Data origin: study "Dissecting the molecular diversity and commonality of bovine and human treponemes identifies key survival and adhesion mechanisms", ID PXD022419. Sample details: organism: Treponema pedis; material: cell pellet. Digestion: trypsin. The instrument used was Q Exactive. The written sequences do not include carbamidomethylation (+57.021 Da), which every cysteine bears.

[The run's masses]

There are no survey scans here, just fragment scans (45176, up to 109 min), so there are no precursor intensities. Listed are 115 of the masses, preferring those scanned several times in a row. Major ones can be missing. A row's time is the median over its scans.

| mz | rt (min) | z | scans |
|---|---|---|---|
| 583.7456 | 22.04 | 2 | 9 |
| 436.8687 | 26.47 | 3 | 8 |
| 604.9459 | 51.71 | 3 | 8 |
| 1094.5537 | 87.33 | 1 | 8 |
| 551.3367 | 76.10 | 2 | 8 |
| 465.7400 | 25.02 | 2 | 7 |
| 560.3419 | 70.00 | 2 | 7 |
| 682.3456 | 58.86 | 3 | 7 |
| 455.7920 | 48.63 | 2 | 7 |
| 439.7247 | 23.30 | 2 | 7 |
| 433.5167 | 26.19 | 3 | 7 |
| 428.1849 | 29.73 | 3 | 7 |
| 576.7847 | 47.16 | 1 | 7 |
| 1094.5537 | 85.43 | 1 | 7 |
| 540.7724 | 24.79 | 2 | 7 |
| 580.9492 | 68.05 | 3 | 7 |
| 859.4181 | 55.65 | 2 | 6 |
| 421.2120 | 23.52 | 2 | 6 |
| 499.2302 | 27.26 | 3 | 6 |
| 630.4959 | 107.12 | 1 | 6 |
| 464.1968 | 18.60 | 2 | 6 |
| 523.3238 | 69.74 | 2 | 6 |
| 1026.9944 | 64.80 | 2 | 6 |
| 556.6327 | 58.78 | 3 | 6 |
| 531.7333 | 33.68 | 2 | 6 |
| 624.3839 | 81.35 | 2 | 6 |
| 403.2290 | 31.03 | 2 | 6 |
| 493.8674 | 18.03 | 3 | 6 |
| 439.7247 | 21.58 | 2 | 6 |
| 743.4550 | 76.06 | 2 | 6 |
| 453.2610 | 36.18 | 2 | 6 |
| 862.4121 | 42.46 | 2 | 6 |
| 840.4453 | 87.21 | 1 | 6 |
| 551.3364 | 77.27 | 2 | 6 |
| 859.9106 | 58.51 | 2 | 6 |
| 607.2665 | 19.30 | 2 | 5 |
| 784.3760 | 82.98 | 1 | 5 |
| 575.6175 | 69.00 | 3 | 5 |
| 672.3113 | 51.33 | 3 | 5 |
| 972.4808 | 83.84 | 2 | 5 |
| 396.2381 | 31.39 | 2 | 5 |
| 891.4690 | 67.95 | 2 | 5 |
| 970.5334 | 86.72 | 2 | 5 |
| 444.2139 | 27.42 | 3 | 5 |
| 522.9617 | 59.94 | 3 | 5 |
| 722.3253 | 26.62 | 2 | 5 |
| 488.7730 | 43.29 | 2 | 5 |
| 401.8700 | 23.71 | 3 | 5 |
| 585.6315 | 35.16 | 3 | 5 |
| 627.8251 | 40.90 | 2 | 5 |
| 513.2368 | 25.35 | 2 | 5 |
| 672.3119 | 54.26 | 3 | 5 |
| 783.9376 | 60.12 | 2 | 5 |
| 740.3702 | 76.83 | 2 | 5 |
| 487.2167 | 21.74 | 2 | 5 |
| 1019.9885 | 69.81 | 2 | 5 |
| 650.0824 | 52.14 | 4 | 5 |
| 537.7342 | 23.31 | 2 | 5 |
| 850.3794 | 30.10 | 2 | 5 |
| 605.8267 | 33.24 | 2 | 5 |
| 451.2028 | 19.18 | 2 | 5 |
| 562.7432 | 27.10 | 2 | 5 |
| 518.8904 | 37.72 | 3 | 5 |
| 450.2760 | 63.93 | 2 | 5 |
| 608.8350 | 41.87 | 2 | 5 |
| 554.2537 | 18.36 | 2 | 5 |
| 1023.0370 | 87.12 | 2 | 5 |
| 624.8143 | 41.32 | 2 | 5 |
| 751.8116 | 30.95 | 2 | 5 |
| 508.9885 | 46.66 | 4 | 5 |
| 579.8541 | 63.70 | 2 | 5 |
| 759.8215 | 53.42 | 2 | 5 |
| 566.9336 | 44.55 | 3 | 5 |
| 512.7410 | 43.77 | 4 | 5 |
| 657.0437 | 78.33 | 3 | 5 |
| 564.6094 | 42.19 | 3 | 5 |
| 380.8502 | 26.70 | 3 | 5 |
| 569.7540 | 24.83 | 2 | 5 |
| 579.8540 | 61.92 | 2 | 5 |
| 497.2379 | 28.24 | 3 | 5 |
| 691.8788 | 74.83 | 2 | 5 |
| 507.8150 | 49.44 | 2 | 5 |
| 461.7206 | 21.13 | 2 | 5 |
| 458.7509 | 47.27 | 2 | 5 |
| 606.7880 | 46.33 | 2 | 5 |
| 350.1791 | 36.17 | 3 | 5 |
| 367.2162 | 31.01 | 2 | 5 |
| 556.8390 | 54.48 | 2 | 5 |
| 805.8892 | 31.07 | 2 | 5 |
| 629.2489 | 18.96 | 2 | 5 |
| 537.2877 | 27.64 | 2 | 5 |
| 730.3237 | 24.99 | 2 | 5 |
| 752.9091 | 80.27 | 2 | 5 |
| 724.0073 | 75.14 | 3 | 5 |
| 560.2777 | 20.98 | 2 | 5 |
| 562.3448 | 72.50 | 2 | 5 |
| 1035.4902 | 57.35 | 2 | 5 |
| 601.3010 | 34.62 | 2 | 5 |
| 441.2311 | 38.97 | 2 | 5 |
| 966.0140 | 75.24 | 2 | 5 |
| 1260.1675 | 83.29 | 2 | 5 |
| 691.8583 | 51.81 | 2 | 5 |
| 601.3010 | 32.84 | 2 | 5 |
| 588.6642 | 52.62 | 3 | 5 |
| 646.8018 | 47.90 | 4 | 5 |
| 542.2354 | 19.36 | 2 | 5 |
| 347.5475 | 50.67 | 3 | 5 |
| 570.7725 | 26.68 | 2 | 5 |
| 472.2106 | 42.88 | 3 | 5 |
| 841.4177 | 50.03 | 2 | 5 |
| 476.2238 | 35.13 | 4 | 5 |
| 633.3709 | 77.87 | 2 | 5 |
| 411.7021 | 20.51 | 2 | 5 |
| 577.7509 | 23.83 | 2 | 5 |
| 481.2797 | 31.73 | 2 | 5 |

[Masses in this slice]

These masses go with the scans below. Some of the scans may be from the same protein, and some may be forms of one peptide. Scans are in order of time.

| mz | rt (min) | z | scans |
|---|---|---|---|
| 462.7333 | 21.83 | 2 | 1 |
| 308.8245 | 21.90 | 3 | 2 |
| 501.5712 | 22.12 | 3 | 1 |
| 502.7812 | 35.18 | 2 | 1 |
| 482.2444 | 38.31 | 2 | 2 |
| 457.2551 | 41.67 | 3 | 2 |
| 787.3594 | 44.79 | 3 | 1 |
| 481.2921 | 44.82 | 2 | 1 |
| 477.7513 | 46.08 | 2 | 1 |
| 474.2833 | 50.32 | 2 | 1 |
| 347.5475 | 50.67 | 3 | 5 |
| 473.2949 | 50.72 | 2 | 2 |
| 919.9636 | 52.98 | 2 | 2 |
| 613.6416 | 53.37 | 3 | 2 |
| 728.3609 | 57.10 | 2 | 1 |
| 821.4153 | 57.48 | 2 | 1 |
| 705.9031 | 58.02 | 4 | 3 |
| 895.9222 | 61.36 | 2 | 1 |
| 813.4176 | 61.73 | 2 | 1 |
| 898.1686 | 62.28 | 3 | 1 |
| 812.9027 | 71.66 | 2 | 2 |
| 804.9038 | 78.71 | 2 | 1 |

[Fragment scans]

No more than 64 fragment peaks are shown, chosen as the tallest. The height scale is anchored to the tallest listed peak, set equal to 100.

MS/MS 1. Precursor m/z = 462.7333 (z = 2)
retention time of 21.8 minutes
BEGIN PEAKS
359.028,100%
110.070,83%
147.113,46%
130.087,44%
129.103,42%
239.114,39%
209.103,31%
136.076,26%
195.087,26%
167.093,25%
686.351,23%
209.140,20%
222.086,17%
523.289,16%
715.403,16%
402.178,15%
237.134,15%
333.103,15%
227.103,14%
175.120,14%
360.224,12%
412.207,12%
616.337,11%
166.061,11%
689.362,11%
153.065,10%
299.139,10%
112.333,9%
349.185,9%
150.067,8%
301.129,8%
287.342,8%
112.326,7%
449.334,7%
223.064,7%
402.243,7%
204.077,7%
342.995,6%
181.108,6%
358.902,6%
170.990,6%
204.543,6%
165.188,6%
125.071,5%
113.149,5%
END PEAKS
Interpretation: THYYGGVK
Match probability: 0.99
Ion assignments: 147.113 (y1 +K), 360.224 (y4 +GGV), 523.289 (y5 +Y), 686.351 (y6 +Y), 412.207 (y7^2 +H), 239.114 (b2 +TH), 402.178 (b3 +Y), 129.103 (y1-18), 130.087 (y1-17), 110.070 (imm(H)), 136.076 (imm(Y))

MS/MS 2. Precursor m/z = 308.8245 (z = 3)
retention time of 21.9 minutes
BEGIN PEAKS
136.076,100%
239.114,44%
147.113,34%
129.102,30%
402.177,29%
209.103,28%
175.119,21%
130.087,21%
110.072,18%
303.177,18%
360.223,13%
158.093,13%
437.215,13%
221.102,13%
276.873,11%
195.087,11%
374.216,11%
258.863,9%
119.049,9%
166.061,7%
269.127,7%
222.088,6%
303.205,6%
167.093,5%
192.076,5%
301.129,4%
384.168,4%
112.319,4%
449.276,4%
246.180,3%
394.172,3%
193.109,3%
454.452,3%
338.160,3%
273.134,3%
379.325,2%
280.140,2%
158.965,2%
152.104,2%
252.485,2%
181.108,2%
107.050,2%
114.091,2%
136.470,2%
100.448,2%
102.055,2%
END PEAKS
Same neutral mass as scan 1, in a different charge state and at about the same time. Shared peaks include that scan's b2, b3, y1 and y4.
Interpretation: THYYGGVK
Match probability: 0.99
Ion assignments: 147.113 (y1 +K), 246.180 (y2 +V), 303.205 (y3 +G), 152.104 (y3^2), 360.223 (y4 +G), 239.114 (b2 +TH), 402.177 (b3 +Y), 129.102 (y1-18), 130.087 (y1-17), 221.102 (b2-18), 384.168 (b3-18), 273.134 (int HY-28), 301.129 (int HY), 110.072 (imm(H)), 136.076 (imm(Y))

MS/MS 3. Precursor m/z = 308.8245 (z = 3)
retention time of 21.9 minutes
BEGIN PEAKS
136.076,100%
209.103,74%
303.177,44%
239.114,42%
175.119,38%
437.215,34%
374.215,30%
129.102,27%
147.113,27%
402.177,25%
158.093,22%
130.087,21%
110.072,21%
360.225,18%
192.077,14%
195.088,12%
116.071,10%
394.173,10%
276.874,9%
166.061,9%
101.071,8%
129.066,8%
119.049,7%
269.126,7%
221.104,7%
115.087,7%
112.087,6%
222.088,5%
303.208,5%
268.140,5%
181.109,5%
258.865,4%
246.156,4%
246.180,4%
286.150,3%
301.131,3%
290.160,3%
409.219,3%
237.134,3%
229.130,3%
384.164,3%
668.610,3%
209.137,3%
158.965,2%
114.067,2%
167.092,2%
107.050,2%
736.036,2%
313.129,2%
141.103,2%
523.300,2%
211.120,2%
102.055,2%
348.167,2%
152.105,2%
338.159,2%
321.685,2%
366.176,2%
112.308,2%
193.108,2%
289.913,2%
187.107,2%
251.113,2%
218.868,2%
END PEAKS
Same precursor as scan 2 and at about the same time. Shared peaks include scan 2's b2, b3, y1, y2, y3^2 and y4.
Interpretation: THYYGGVK
Match probability: 0.99
Ion assignments: 147.113 (y1 +K), 246.180 (y2 +V), 152.105 (y3^2 +G), 360.225 (y4 +G), 239.114 (b2 +TH), 402.177 (b3 +Y), 129.102 (y1-18), 130.087 (y1-17), 221.104 (b2-18), 384.164 (b3-18), 211.120 (a2), 110.072 (imm(H)), 136.076 (imm(Y))

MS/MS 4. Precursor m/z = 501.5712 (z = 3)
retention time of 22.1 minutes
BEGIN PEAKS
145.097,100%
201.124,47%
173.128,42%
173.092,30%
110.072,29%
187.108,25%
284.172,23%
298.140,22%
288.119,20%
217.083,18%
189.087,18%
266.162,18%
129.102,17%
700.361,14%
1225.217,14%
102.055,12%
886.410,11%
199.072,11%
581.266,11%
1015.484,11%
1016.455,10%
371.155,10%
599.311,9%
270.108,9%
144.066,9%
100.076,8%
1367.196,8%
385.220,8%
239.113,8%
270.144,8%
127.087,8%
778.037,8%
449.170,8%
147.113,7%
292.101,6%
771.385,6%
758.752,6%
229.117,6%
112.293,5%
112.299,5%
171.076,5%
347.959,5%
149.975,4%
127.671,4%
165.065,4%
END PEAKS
Interpretation: TADTVEDATVDTHK
Match probability: 0.99
Ion assignments: 147.113 (y1 +K), 284.172 (y2 +H), 385.220 (y3 +T), 599.311 (y5 +VD), 700.361 (y6 +T), 1015.484 (y9 +EDA), 173.092 (b2 +TA), 288.119 (b3 +D), 129.102 (y1-18), 266.162 (y2-18), 270.108 (b3-18), 371.155 (b4-18), 145.097 (a2), 173.128 (int TV-28), 189.087 (int DT-28), 199.072 (int DT-18), 201.124 (int TV), 217.083 (int DT), 229.117 (int VE), 239.113 (int TH), 102.055 (imm(E)), 110.072 (imm(H))

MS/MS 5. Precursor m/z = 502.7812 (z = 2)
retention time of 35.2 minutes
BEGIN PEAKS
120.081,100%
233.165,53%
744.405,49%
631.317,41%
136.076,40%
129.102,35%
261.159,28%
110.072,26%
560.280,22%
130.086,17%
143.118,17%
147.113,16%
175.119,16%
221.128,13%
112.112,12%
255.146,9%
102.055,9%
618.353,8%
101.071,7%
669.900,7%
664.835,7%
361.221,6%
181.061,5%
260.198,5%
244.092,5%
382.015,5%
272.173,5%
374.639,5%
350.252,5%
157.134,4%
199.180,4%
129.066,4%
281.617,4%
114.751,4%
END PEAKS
Interpretation: LFLASNSPR
Match probability: 0.90
Ion assignments: 175.119 (y1 +R), 272.173 (y2 +P), 560.280 (y5 +SNS), 631.317 (y6 +A), 744.405 (y7 +L), 261.159 (b2 +LF), 255.146 (y2-17), 233.165 (a2), 120.081 (imm(F))

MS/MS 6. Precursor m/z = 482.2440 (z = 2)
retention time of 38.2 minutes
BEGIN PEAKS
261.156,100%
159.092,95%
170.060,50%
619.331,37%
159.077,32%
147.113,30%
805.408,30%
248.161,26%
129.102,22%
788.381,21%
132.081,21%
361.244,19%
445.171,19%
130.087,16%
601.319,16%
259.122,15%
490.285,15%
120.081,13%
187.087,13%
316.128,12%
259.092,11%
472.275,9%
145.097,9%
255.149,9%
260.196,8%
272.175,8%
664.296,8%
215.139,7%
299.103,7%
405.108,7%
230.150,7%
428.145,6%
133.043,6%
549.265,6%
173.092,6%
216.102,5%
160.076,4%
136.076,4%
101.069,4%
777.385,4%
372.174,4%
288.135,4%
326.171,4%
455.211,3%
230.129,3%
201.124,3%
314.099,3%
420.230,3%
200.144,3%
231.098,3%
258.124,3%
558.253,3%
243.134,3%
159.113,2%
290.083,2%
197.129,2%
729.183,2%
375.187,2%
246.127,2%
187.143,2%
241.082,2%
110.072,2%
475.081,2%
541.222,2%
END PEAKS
Interpretation: SAWEELTK
Match probability: 0.99
Ion assignments: 147.113 (y1 +K), 248.161 (y2 +T), 361.244 (y3 +L), 490.285 (y4 +E), 619.331 (y5 +E), 805.408 (y6 +W), 159.077 (b2 +SA), 129.102 (y1-18), 130.087 (y1-17), 230.150 (y2-18), 472.275 (y4-18), 601.319 (y5-18), 788.381 (y6-17), 187.143 (int LT-28), 197.129 (int LT-18), 215.139 (int LT), 230.129 (int AW-28), 231.098 (int EE-28), 241.082 (int EE-18), 243.134 (int EL), 258.124 (int AW), 259.092 (int EE), 288.135 (int WE-28), 316.128 (int WE), 372.174 (int EEL), 445.171 (int WEE), 558.253 (int WEEL), 159.092 (imm(W))

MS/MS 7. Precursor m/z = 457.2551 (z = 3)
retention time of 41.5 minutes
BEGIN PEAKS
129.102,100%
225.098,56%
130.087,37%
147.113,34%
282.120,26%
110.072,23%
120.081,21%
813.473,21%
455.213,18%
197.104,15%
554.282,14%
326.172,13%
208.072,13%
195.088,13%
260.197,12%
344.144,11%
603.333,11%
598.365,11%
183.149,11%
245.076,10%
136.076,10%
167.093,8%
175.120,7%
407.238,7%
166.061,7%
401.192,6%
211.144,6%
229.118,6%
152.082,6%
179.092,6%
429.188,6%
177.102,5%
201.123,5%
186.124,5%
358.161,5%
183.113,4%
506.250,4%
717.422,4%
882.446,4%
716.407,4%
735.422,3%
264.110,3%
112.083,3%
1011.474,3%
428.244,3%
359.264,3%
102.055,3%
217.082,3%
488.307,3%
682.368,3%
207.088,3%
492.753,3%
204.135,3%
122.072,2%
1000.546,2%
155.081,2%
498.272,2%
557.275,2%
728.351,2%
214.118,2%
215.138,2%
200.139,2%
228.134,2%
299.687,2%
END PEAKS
Interpretation: SHGFKPLDEVIK
Match probability: 0.99
Ion assignments: 147.113 (y1 +K), 260.197 (y2 +I), 359.264 (y3 +V), 488.307 (y4 +E), 603.333 (y5 +D), 813.473 (y7 +PL), 407.238 (y7^2), 428.244 (y11^3), 225.098 (b2 +SH), 282.120 (b3 +G), 429.188 (b4 +F), 557.275 (b5 +K), 882.446 (b8 +PLD), 506.250 (b9^2 +E), 129.102 (y1-18), 130.087 (y1-17), 207.088 (b2-18), 264.110 (b3-18), 197.104 (a2), 401.192 (a4), 167.093 (int HG-28), 183.149 (int PL-28), 195.088 (int HG), 201.123 (int LD-28), 211.144 (int PL), 217.082 (int DE-28), 229.118 (int LD), 245.076 (int DE), 326.172 (int PLD), 344.144 (int DEV), 358.161 (int LDE), 455.213 (int PLDE), 554.282 (int PLDEV), 102.055 (imm(E)), 110.072 (imm(H)), 120.081 (imm(F))

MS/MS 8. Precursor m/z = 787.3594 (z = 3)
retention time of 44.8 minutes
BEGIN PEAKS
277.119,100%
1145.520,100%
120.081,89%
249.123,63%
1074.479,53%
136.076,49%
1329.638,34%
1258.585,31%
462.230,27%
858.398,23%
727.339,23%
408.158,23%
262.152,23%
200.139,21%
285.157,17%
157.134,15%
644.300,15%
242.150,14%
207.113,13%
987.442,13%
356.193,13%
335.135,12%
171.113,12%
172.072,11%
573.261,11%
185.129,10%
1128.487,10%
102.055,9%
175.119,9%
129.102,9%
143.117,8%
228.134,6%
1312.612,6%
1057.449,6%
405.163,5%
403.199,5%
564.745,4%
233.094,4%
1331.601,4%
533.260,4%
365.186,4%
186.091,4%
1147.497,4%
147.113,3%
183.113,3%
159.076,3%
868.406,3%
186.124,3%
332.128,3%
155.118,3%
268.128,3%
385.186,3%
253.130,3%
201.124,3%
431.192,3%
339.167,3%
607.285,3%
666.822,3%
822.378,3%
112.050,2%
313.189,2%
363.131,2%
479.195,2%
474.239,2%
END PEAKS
Interpretation: not identified

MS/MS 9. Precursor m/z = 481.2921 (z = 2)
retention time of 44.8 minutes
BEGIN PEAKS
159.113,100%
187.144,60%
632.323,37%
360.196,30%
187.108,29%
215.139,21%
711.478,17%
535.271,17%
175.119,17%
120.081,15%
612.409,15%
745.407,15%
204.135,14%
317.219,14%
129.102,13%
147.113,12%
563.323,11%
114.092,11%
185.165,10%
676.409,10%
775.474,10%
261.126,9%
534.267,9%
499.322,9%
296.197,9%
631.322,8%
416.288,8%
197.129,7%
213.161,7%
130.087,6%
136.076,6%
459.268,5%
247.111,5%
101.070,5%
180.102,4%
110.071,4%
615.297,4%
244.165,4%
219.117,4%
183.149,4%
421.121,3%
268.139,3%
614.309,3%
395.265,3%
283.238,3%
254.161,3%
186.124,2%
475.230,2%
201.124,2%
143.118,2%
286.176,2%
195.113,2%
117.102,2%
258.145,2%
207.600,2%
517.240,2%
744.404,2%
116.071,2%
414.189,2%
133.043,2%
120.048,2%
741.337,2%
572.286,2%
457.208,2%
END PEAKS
Interpretation: SVVLM[Oxidation]VLGK
Match probability: 0.99
Ion assignments: 147.113 (y1 +K), 204.135 (y2 +G), 317.219 (y3 +L), 416.288 (y4 +V), 563.323 (y5 +M[Oxidation]), 676.409 (y6 +L), 775.474 (y7 +V), 187.108 (b2 +SV), 286.176 (b3 +V), 129.102 (y1-18), 130.087 (y1-17), 186.124 (y2-18), 499.322 (y5-64), 612.409 (y6-64), 711.478 (y7-64), 159.113 (a2), 360.196 (int VLM[Oxidation])

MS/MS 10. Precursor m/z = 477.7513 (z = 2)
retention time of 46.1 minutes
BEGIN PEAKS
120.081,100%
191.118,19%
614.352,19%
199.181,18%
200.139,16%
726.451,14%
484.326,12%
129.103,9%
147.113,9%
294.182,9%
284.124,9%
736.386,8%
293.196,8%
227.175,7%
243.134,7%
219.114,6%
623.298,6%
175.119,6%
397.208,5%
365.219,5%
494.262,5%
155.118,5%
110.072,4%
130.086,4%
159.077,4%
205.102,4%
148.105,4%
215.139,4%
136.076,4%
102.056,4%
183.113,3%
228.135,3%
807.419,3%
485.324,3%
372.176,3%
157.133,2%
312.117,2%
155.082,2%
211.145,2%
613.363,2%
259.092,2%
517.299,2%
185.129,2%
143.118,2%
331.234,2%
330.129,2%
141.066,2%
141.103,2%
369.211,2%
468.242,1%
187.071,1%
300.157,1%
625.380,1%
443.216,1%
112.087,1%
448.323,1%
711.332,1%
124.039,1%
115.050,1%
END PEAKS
Interpretation: FAIEEAFK
Match probability: 0.99
Ion assignments: 147.113 (y1 +K), 294.182 (y2 +F), 365.219 (y3 +A), 494.262 (y4 +E), 623.298 (y5 +E), 736.386 (y6 +I), 807.419 (y7 +A), 219.114 (b2 +FA), 129.103 (y1-18), 130.086 (y1-17), 191.118 (a2), 157.133 (int AI-28), 185.129 (int AI), 215.139 (int IE-28), 243.134 (int IE), 259.092 (int EE), 312.117 (int EEA-18), 330.129 (int EEA), 372.176 (int IEE), 443.216 (int AIEE), 102.056 (imm(E)), 120.081 (imm(F))

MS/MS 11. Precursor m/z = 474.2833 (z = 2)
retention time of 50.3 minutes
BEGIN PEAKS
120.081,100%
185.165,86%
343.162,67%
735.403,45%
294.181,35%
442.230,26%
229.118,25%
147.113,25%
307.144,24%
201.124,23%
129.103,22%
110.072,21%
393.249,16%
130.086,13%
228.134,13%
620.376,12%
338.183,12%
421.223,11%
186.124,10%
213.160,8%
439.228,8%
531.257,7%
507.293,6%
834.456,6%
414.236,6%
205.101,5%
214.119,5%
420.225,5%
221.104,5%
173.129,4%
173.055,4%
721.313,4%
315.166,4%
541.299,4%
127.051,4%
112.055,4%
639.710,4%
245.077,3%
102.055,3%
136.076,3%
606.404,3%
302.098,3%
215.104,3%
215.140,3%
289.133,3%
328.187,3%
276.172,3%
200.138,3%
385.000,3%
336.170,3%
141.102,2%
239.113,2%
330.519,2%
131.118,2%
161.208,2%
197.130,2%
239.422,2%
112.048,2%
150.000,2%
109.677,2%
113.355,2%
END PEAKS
Interpretation: LVDLNVFK
Match probability: 0.99
Ion assignments: 147.113 (y1 +K), 294.181 (y2 +F), 393.249 (y3 +V), 507.293 (y4 +N), 620.376 (y5 +L), 735.403 (y6 +D), 213.160 (b2 +LV), 328.187 (b3 +D), 129.103 (y1-18), 130.086 (y1-17), 276.172 (y2-18), 185.165 (a2), 186.124 (int NV-28), 200.138 (int LN-28), 201.124 (int DL-28), 214.119 (int NV), 215.104 (int VD), 228.134 (int LN), 229.118 (int DL), 343.162 (int DLN), 442.230 (int VDLN), 120.081 (imm(F))

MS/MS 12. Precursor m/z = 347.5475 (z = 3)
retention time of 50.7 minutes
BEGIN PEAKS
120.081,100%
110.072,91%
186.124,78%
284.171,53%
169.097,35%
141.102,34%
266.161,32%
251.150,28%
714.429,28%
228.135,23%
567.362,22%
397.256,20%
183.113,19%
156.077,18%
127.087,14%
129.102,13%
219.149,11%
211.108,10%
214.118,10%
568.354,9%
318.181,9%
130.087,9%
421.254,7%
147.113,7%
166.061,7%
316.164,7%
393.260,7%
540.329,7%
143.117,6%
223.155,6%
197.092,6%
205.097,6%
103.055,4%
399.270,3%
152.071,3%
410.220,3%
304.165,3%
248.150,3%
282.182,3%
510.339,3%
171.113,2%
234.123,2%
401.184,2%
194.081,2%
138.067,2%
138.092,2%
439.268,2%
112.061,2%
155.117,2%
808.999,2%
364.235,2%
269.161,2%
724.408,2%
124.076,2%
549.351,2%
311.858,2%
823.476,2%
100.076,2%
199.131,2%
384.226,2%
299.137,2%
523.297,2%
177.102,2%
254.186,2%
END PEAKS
Interpretation: not identified

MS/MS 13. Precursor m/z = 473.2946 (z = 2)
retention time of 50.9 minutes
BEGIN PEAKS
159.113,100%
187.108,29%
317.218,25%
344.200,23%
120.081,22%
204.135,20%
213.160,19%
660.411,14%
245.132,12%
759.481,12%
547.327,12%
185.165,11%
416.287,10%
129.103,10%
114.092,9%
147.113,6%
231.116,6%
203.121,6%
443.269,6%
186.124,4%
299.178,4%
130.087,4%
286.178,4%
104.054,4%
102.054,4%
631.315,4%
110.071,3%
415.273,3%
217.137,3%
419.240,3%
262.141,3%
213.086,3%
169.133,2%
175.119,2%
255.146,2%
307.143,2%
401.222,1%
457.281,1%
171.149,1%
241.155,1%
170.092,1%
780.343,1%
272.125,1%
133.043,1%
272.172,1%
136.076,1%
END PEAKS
Relative to scan 9, the neutral mass is about 16.00 Da lighter. Recurring here: scan 9's b2, b3, y1, y2, y3 and y4. Moved by the same mass: that scan's y5 to 547.327, y6 to 660.411, y7 to 759.481.
Interpretation: SVVLMVLGK
Match probability: 0.99
Ion assignments: 147.113 (y1 +K), 204.135 (y2 +G), 317.218 (y3 +L), 416.287 (y4 +V), 547.327 (y5 +M), 660.411 (y6 +L), 759.481 (y7 +V), 187.108 (b2 +SV), 286.178 (b3 +V), 129.103 (y1-18), 130.087 (y1-17), 186.124 (y2-18), 159.113 (a2), 185.165 (int VL-28), 203.121 (int MV-28), 213.160 (int VL), 217.137 (int LM-28), 231.116 (int MV), 245.132 (int LM), 344.200 (int VLM), 401.222 (int MVLG), 443.269 (int VVLM), 104.054 (imm(M))

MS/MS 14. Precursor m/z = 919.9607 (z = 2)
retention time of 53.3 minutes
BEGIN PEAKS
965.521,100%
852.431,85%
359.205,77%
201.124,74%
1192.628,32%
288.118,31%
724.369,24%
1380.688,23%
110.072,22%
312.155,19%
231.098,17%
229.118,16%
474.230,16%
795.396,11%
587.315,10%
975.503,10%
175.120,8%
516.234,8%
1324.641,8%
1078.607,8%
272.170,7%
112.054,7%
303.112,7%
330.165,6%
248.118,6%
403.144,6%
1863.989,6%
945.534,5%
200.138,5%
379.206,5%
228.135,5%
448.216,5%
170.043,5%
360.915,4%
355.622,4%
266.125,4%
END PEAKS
Interpretation: DITEGMNIIGAHIDSPR
Match probability: 0.99
Ion assignments: 175.120 (y1 +R), 272.170 (y2 +P), 359.205 (y3 +S), 474.230 (y4 +D), 587.315 (y5 +I), 724.369 (y6 +H), 795.396 (y7 +A), 852.431 (y8 +G), 965.521 (y9 +I), 1078.607 (y10 +I), 1192.628 (y11 +N), 1380.688 (y13 +GM), 229.118 (b2 +DI), 330.165 (b3 +T), 516.234 (b5 +EG), 312.155 (b3-18), 201.124 (a2), 200.138 (int NI-28), 228.135 (int NI), 231.098 (int TE), 266.125 (int GAH), 288.118 (int TEG), 303.112 (int GMN), 379.206 (int IGAH), 110.072 (imm(H))

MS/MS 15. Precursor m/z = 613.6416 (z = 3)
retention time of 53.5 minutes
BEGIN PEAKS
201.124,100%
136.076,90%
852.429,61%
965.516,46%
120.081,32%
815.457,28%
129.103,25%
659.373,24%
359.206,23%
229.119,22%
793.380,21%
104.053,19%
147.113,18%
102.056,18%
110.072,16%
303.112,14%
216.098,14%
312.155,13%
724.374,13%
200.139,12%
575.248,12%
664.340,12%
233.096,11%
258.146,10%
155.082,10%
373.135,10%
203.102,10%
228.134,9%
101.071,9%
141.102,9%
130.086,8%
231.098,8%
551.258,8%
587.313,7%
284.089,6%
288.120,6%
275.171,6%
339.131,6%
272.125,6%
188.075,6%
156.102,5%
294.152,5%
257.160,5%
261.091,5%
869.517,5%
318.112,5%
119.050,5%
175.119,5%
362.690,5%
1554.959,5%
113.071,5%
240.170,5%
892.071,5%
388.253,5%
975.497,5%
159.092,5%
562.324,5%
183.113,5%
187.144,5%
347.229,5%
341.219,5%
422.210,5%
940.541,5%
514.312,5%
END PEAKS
Same neutral mass as scan 14, at another charge and at about the same time. The peaks in common include that scan's b2, y1, y3, y5, y6, y8 and y9.
Interpretation: DITEGMNIIGAHIDSPR
Match probability: 0.90
Ion assignments: 175.119 (y1 +R), 359.206 (y3 +SP), 587.313 (y5 +ID), 724.374 (y6 +H), 362.690 (y6^2), 852.429 (y8 +GA), 965.516 (y9 +I), 229.119 (b2 +DI), 312.155 (b3-18), 201.124 (a2), 288.120 (int TEG), 303.112 (int GMN), 318.112 (int EGM), 341.219 (int NII), 102.056 (imm(E)), 104.053 (imm(M)), 110.072 (imm(H))

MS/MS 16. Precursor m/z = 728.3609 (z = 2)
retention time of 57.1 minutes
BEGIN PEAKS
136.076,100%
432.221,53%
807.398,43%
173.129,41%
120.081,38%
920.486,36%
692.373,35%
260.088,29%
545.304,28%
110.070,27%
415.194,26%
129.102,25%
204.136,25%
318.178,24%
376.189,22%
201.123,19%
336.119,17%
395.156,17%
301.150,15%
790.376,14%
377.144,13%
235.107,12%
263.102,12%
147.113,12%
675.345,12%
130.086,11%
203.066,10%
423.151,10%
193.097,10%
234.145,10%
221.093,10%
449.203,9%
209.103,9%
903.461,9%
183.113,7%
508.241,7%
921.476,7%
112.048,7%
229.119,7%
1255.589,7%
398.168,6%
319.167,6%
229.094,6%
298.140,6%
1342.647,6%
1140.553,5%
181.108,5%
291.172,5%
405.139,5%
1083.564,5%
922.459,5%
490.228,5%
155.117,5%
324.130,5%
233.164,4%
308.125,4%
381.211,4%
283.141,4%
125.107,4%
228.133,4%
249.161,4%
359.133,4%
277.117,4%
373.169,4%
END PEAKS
Interpretation: LSDGYLDFLNNGK
Match probability: 0.99
Ion assignments: 147.113 (y1 +K), 204.136 (y2 +G), 318.178 (y3 +N), 432.221 (y4 +N), 545.304 (y5 +L), 692.373 (y6 +F), 807.398 (y7 +D), 920.486 (y8 +L), 1083.564 (y9 +Y), 1140.553 (y10 +G), 1255.589 (y11 +D), 1342.647 (y12 +S), 201.123 (b2 +LS), 373.169 (b4 +DG), 129.102 (y1-18), 130.086 (y1-17), 301.150 (y3-17), 415.194 (y4-17), 675.345 (y6-17), 790.376 (y7-17), 903.461 (y8-17), 183.113 (b2-18), 298.140 (b3-18), 173.129 (a2), 193.097 (int GY-28), 203.066 (int SD), 221.093 (int GY), 228.133 (int LN), 229.094 (int NN), 229.119 (int LD), 235.107 (int DF-28), 260.088 (int SDG), 263.102 (int DF), 336.119 (int DGY), 376.189 (int LDF), 423.151 (int SDGY), 449.203 (int DGYL), 490.228 (int DFLN), 120.081 (imm(F)), 136.076 (imm(Y))

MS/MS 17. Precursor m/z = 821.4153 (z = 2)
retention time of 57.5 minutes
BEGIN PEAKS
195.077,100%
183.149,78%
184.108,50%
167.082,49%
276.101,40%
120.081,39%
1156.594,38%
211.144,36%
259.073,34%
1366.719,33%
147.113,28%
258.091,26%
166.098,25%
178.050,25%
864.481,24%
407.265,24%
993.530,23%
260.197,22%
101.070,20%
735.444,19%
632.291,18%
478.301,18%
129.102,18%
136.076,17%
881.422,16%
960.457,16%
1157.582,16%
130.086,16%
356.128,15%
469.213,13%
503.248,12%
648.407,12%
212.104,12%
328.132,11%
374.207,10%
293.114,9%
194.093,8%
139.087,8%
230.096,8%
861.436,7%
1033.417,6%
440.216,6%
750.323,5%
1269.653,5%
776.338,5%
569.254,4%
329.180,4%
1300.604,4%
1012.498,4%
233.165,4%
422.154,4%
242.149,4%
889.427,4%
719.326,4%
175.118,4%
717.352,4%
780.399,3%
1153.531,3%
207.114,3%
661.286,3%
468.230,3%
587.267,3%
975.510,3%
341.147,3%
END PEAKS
Interpretation: QM[Oxidation]PLYEESGLAFLK
Match probability: 0.99
Ion assignments: 147.113 (y1 +K), 260.197 (y2 +L), 407.265 (y3 +F), 478.301 (y4 +A), 648.407 (y6 +GL), 735.444 (y7 +S), 864.481 (y8 +E), 993.530 (y9 +E), 1156.594 (y10 +Y), 1269.653 (y11 +L), 1366.719 (y12 +P), 276.101 (b2 +QM[Oxidation]), 129.102 (y1-18), 130.086 (y1-17), 975.510 (y9-18), 212.104 (b2-64), 258.091 (b2-18), 259.073 (b2-17), 356.128 (b3-17), 468.230 (b4-18), 469.213 (b4-17), 1033.417 (b9-18), 101.070 (a1), 183.149 (int PL-28), 211.144 (int PL), 242.149 (int GLA), 293.114 (int YE), 329.180 (int SGLA), 374.207 (int PLY), 422.154 (int YEE), 503.248 (int PLYE), 632.291 (int PLYEE), 719.326 (int PLYEES), 120.081 (imm(F)), 136.076 (imm(Y))

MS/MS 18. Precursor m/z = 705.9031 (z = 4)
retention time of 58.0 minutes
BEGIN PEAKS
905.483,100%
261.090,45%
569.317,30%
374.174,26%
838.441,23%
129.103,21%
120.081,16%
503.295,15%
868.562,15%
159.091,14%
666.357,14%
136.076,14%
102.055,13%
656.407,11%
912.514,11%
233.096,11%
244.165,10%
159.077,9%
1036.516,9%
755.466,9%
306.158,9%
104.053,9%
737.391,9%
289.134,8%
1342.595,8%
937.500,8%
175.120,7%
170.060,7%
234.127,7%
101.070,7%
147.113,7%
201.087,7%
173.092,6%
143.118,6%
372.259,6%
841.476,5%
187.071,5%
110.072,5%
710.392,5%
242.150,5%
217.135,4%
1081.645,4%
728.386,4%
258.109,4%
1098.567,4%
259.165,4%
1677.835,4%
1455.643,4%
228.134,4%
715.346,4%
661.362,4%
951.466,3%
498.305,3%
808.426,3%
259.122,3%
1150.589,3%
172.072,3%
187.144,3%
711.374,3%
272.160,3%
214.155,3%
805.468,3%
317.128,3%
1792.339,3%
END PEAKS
Interpretation: KQLQETLAEGITGEQLNVLVGNIKPK
Match probability: 0.90
Ion assignments: 147.113 (y1 +K), 244.165 (y2 +P), 372.259 (y3 +K), 656.407 (y6 +GNI), 755.466 (y7 +V), 868.562 (y8 +L), 805.468 (y15^2), 498.305 (b4), 728.386 (b6 +ET), 841.476 (b7 +L), 912.514 (b8 +A), 1098.567 (b10 +EG), 129.103 (y1-18), 120.081 (b2-18^2), 710.392 (b6-18), 711.374 (b6-17), 101.070 (imm(Q)), 102.055 (imm(E))
Likely co-fragmented peptide: MELMPFAQISSR (2+), giving 175.120 (y1), 261.090 (b2), 374.174 (b3), 661.362 (y6), 808.426 (y7), 905.483 (y8), 1036.516 (y9)

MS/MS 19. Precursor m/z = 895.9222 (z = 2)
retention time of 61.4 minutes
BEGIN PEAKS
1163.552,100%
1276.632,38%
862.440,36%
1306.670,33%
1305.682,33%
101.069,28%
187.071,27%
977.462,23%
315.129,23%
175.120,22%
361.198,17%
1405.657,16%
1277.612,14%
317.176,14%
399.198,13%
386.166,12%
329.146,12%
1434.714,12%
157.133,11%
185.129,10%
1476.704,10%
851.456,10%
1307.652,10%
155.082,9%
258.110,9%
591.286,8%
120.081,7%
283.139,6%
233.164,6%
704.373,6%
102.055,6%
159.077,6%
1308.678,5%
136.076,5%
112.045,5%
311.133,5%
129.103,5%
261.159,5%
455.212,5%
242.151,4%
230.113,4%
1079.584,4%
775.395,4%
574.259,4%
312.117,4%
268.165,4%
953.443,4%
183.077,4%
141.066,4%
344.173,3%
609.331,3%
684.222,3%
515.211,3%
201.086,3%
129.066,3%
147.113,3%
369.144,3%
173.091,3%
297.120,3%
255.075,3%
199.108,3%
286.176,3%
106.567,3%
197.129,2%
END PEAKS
Interpretation: GEQAEIWDSAITEWR
Match probability: 0.99
Ion assignments: 175.120 (y1 +R), 361.198 (y2 +W), 591.286 (y4 +TE), 704.373 (y5 +I), 775.395 (y6 +A), 862.440 (y7 +S), 977.462 (y8 +D), 1163.552 (y9 +W), 1276.632 (y10 +I), 1405.657 (y11 +E), 1476.704 (y12 +A), 187.071 (b2 +GE), 315.129 (b3 +Q), 386.166 (b4 +A), 515.211 (b5 +E), 344.173 (y2-17), 574.259 (y4-17), 297.120 (b3-18), 369.144 (b4-17), 159.077 (a2), 157.133 (int AI-28), 173.091 (int AE-28), 183.077 (int AE-18), 185.129 (int AI), 201.086 (int AE), 230.113 (int EQ-28), 258.110 (int EQ), 268.165 (int AIT-18), 286.176 (int AIT), 311.133 (int EQA-18), 329.146 (int EQA), 101.069 (imm(Q)), 102.055 (imm(E))

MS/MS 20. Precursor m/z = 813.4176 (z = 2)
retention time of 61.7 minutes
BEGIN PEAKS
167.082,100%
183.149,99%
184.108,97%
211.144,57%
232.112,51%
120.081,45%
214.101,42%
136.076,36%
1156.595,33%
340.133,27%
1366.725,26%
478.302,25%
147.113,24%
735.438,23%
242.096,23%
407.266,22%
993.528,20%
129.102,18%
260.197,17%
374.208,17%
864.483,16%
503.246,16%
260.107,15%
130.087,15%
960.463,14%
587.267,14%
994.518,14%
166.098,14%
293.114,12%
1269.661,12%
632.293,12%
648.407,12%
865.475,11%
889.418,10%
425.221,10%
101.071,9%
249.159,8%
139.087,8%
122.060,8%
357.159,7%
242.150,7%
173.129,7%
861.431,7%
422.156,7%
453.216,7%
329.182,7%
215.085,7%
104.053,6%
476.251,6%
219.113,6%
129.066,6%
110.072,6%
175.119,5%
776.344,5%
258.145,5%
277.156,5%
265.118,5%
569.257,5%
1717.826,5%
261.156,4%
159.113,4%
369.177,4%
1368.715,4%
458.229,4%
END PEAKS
Relative to scan 17, this peptide measures about 16.00 Da lighter. The peaks in common include scan 17's y3, y4, y6, y7, y8, y9, y10 and y12. Shifted by that mass: scan 17's b2 to 260.107.
Interpretation: QMPLYEESGLAFLK
Match probability: 0.99
Ion assignments: 147.113 (y1 +K), 260.197 (y2 +L), 407.266 (y3 +F), 478.302 (y4 +A), 648.407 (y6 +GL), 735.438 (y7 +S), 864.483 (y8 +E), 993.528 (y9 +E), 1156.595 (y10 +Y), 1366.725 (y12 +PL), 260.107 (b2 +QM), 357.159 (b3 +P), 129.102 (y1-18), 130.087 (y1-17), 242.096 (b2-18), 340.133 (b3-17), 453.216 (b4-17), 101.071 (a1), 232.112 (a2), 183.149 (int PL-28), 211.144 (int PL), 219.113 (int AF), 242.150 (int GLA), 249.159 (int LY-28), 258.145 (int SGL), 265.118 (int YE-28), 277.156 (int LY), 293.114 (int YE), 329.182 (int SGLA), 374.208 (int PLY), 422.156 (int YEE), 503.246 (int PLYE), 632.293 (int PLYEE), 104.053 (imm(M)), 120.081 (imm(F)), 136.076 (imm(Y))

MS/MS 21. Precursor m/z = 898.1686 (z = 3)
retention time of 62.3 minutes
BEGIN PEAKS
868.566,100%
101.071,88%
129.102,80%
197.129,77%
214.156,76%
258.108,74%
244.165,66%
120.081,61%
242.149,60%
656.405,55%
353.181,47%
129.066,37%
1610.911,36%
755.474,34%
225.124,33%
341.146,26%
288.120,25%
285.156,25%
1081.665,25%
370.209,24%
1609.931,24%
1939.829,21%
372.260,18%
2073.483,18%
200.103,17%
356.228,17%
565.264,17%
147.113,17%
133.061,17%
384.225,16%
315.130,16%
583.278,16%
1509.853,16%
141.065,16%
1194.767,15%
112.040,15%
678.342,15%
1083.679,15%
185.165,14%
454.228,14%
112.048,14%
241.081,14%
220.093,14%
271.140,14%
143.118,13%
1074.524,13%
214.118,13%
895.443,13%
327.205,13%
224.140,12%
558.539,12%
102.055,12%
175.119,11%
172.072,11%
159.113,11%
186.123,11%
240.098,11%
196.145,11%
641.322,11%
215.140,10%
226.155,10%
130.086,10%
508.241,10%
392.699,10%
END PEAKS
Compared with scan 18, this peptide measures about 128.10 Da lighter. The peaks in common include scan 18's y1, y2, y3, y6, y7 and y8. Shifted by that mass: that scan's b4 to 370.209 (b3 here).
Interpretation: QLQETLAEGITGEQLNVLVGNIKPK
Match probability: 0.90
Ion assignments: 147.113 (y1 +K), 244.165 (y2 +P), 372.260 (y3 +K), 656.405 (y6 +GNI), 755.474 (y7 +V), 868.566 (y8 +L), 1081.665 (y10 +NV), 1194.767 (y11 +L), 1609.931 (y15), 242.149 (b2 +QL), 370.209 (b3 +Q), 129.102 (y1-18), 130.086 (y1-17), 226.155 (y2-18), 224.140 (b2-18), 225.124 (b2-17), 353.181 (b3-17), 583.278 (b5-17), 895.443 (b8-18), 101.071 (a1), 214.156 (a2), 172.072 (int GN), 186.123 (int NV-28), 197.129 (int TL-18), 214.118 (int NV), 215.140 (int TL), 240.098 (int QE-18), 258.108 (int QE), 271.140 (int VGN), 285.156 (int GNI), 288.120 (int TGE), 315.130 (int GEQ), 327.205 (int LNV), 356.228 (int NIK), 384.225 (int LVGN), 102.055 (imm(E))

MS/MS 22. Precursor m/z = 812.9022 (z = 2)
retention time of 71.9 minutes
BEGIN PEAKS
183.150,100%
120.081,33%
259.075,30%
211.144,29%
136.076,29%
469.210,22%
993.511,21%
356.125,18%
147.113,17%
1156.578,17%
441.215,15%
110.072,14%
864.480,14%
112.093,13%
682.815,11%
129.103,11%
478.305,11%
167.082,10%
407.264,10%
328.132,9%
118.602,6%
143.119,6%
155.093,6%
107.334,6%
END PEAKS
Compared with scan 17, this peptide measures about 17.03 Da lighter. Recurring here: that scan's y1, y3, y4, y8, y9 and y10. Shifted by that mass: that scan's b2 to 259.075.
Interpretation: [Gln->pyro-Glu]-QM[Oxidation]PLYEESGLAFLK
Match probability: 0.99
Ion assignments: 147.113 (y1 +K), 407.264 (y3 +FL), 478.305 (y4 +A), 864.480 (y8), 993.511 (y9 +E), 1156.578 (y10 +Y), 259.075 (b2 +[Gln->pyro-Glu]-QM[Oxidation]), 356.125 (b3 +P), 469.210 (b4 +L), 129.103 (y1-18), 328.132 (a3), 441.215 (a4), 183.150 (int PL-28), 211.144 (int PL), 120.081 (imm(F)), 136.076 (imm(Y))

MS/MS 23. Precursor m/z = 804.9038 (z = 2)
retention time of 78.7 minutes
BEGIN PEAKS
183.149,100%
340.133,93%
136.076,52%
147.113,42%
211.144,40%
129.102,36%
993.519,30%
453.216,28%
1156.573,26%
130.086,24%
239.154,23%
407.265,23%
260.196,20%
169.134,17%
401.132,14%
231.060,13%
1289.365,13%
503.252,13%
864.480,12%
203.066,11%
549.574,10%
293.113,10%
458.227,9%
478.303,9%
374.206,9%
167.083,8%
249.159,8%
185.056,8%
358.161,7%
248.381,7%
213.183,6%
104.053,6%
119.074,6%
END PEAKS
Compared with scan 22, this peptide measures about 16.00 Da lighter. Recurring here: that scan's y1, y3, y4, y8, y9 and y10. Moved by the same mass: that scan's b3 to 340.133, b4 to 453.216.
Interpretation: [Gln->pyro-Glu]-QMPLYEESGLAFLK
Match probability: 0.99
Ion assignments: 147.113 (y1 +K), 260.196 (y2 +L), 407.265 (y3 +F), 478.303 (y4 +A), 864.480 (y8), 993.519 (y9 +E), 1156.573 (y10 +Y), 340.133 (b3 +[Gln->pyro-Glu]-QMP), 453.216 (b4 +L), 129.102 (y1-18), 130.086 (y1-17), 183.149 (int PL-28), 211.144 (int PL), 293.113 (int YE), 374.206 (int PLY), 503.252 (int PLYE), 104.053 (imm(M)), 136.076 (imm(Y))

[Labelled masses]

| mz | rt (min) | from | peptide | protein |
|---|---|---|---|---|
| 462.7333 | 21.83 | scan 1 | THYYGGVK | M18 family aminopeptidase (S6A8R5) |
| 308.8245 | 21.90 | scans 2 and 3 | THYYGGVK | M18 family aminopeptidase (S6A8R5) |
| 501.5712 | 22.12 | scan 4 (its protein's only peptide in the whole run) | TADTVEDATVDTHK | efp (rests on one peptide) |
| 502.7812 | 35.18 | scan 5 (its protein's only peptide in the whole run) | LFLASNSPR | maf (rests on one peptide) |
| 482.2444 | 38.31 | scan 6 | SAWEELTK | M18 family aminopeptidase (S6A8R5) |
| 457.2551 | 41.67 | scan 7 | SHGFKPLDEVIK | M18 family aminopeptidase (S6A8R5) |
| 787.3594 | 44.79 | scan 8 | unassigned | - |
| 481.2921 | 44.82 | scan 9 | SVVLM[Oxidation]VLGK | M18 family aminopeptidase (S6A8R5) |
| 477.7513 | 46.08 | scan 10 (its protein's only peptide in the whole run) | FAIEEAFK | Acetyltransferase (S5ZTP5) (rests on one peptide) |
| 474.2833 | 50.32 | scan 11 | LVDLNVFK | rimP |
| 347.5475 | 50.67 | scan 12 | unassigned | - |
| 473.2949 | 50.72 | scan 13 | SVVLMVLGK | M18 family aminopeptidase (S6A8R5) |
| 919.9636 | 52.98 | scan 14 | DITEGMNIIGAHIDSPR | M18 family aminopeptidase (S6A8R5) |
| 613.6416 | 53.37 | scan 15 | DITEGMNIIGAHIDSPR | M18 family aminopeptidase (S6A8R5) |
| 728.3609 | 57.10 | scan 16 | LSDGYLDFLNNGK | M18 family aminopeptidase (S6A8R5) |
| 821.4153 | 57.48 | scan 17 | QM[Oxidation]PLYEESGLAFLK | M18 family aminopeptidase (S6A8R5) |
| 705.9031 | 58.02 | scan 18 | KQLQETLAEGITGEQLNVLVGNIKPK | M18 family aminopeptidase (S6A8R5) |
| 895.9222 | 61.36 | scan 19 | GEQAEIWDSAITEWR | rimP |
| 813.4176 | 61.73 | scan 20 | QMPLYEESGLAFLK | M18 family aminopeptidase (S6A8R5) |
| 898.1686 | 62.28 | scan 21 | QLQETLAEGITGEQLNVLVGNIKPK | M18 family aminopeptidase (S6A8R5) |
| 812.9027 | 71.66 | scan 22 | [Gln->pyro-Glu]-QM[Oxidation]PLYEESGLAFLK | M18 family aminopeptidase (S6A8R5) |
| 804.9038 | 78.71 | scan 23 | [Gln->pyro-Glu]-QMPLYEESGLAFLK | M18 family aminopeptidase (S6A8R5) |

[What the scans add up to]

- Scans 1, 2, 3, 6, 7, 9, 13, 14, 15, 16, 17, 18, 20, 21, 22 and 23: 9 peptides of M18 family aminopeptidase (TPE_1815, S6A8R5, Treponema pedis). These scans cover residues 9-16, 25-37, 52-63, 81-106, 111-132 and 180-205 of its 470 residues.
- Scans 11 and 19: 2 peptides of Ribosome maturation factor RimP (rimP, S6A945, Treponema pedis). These scans cover residues 26-33 and 99-113 of its 148 residues.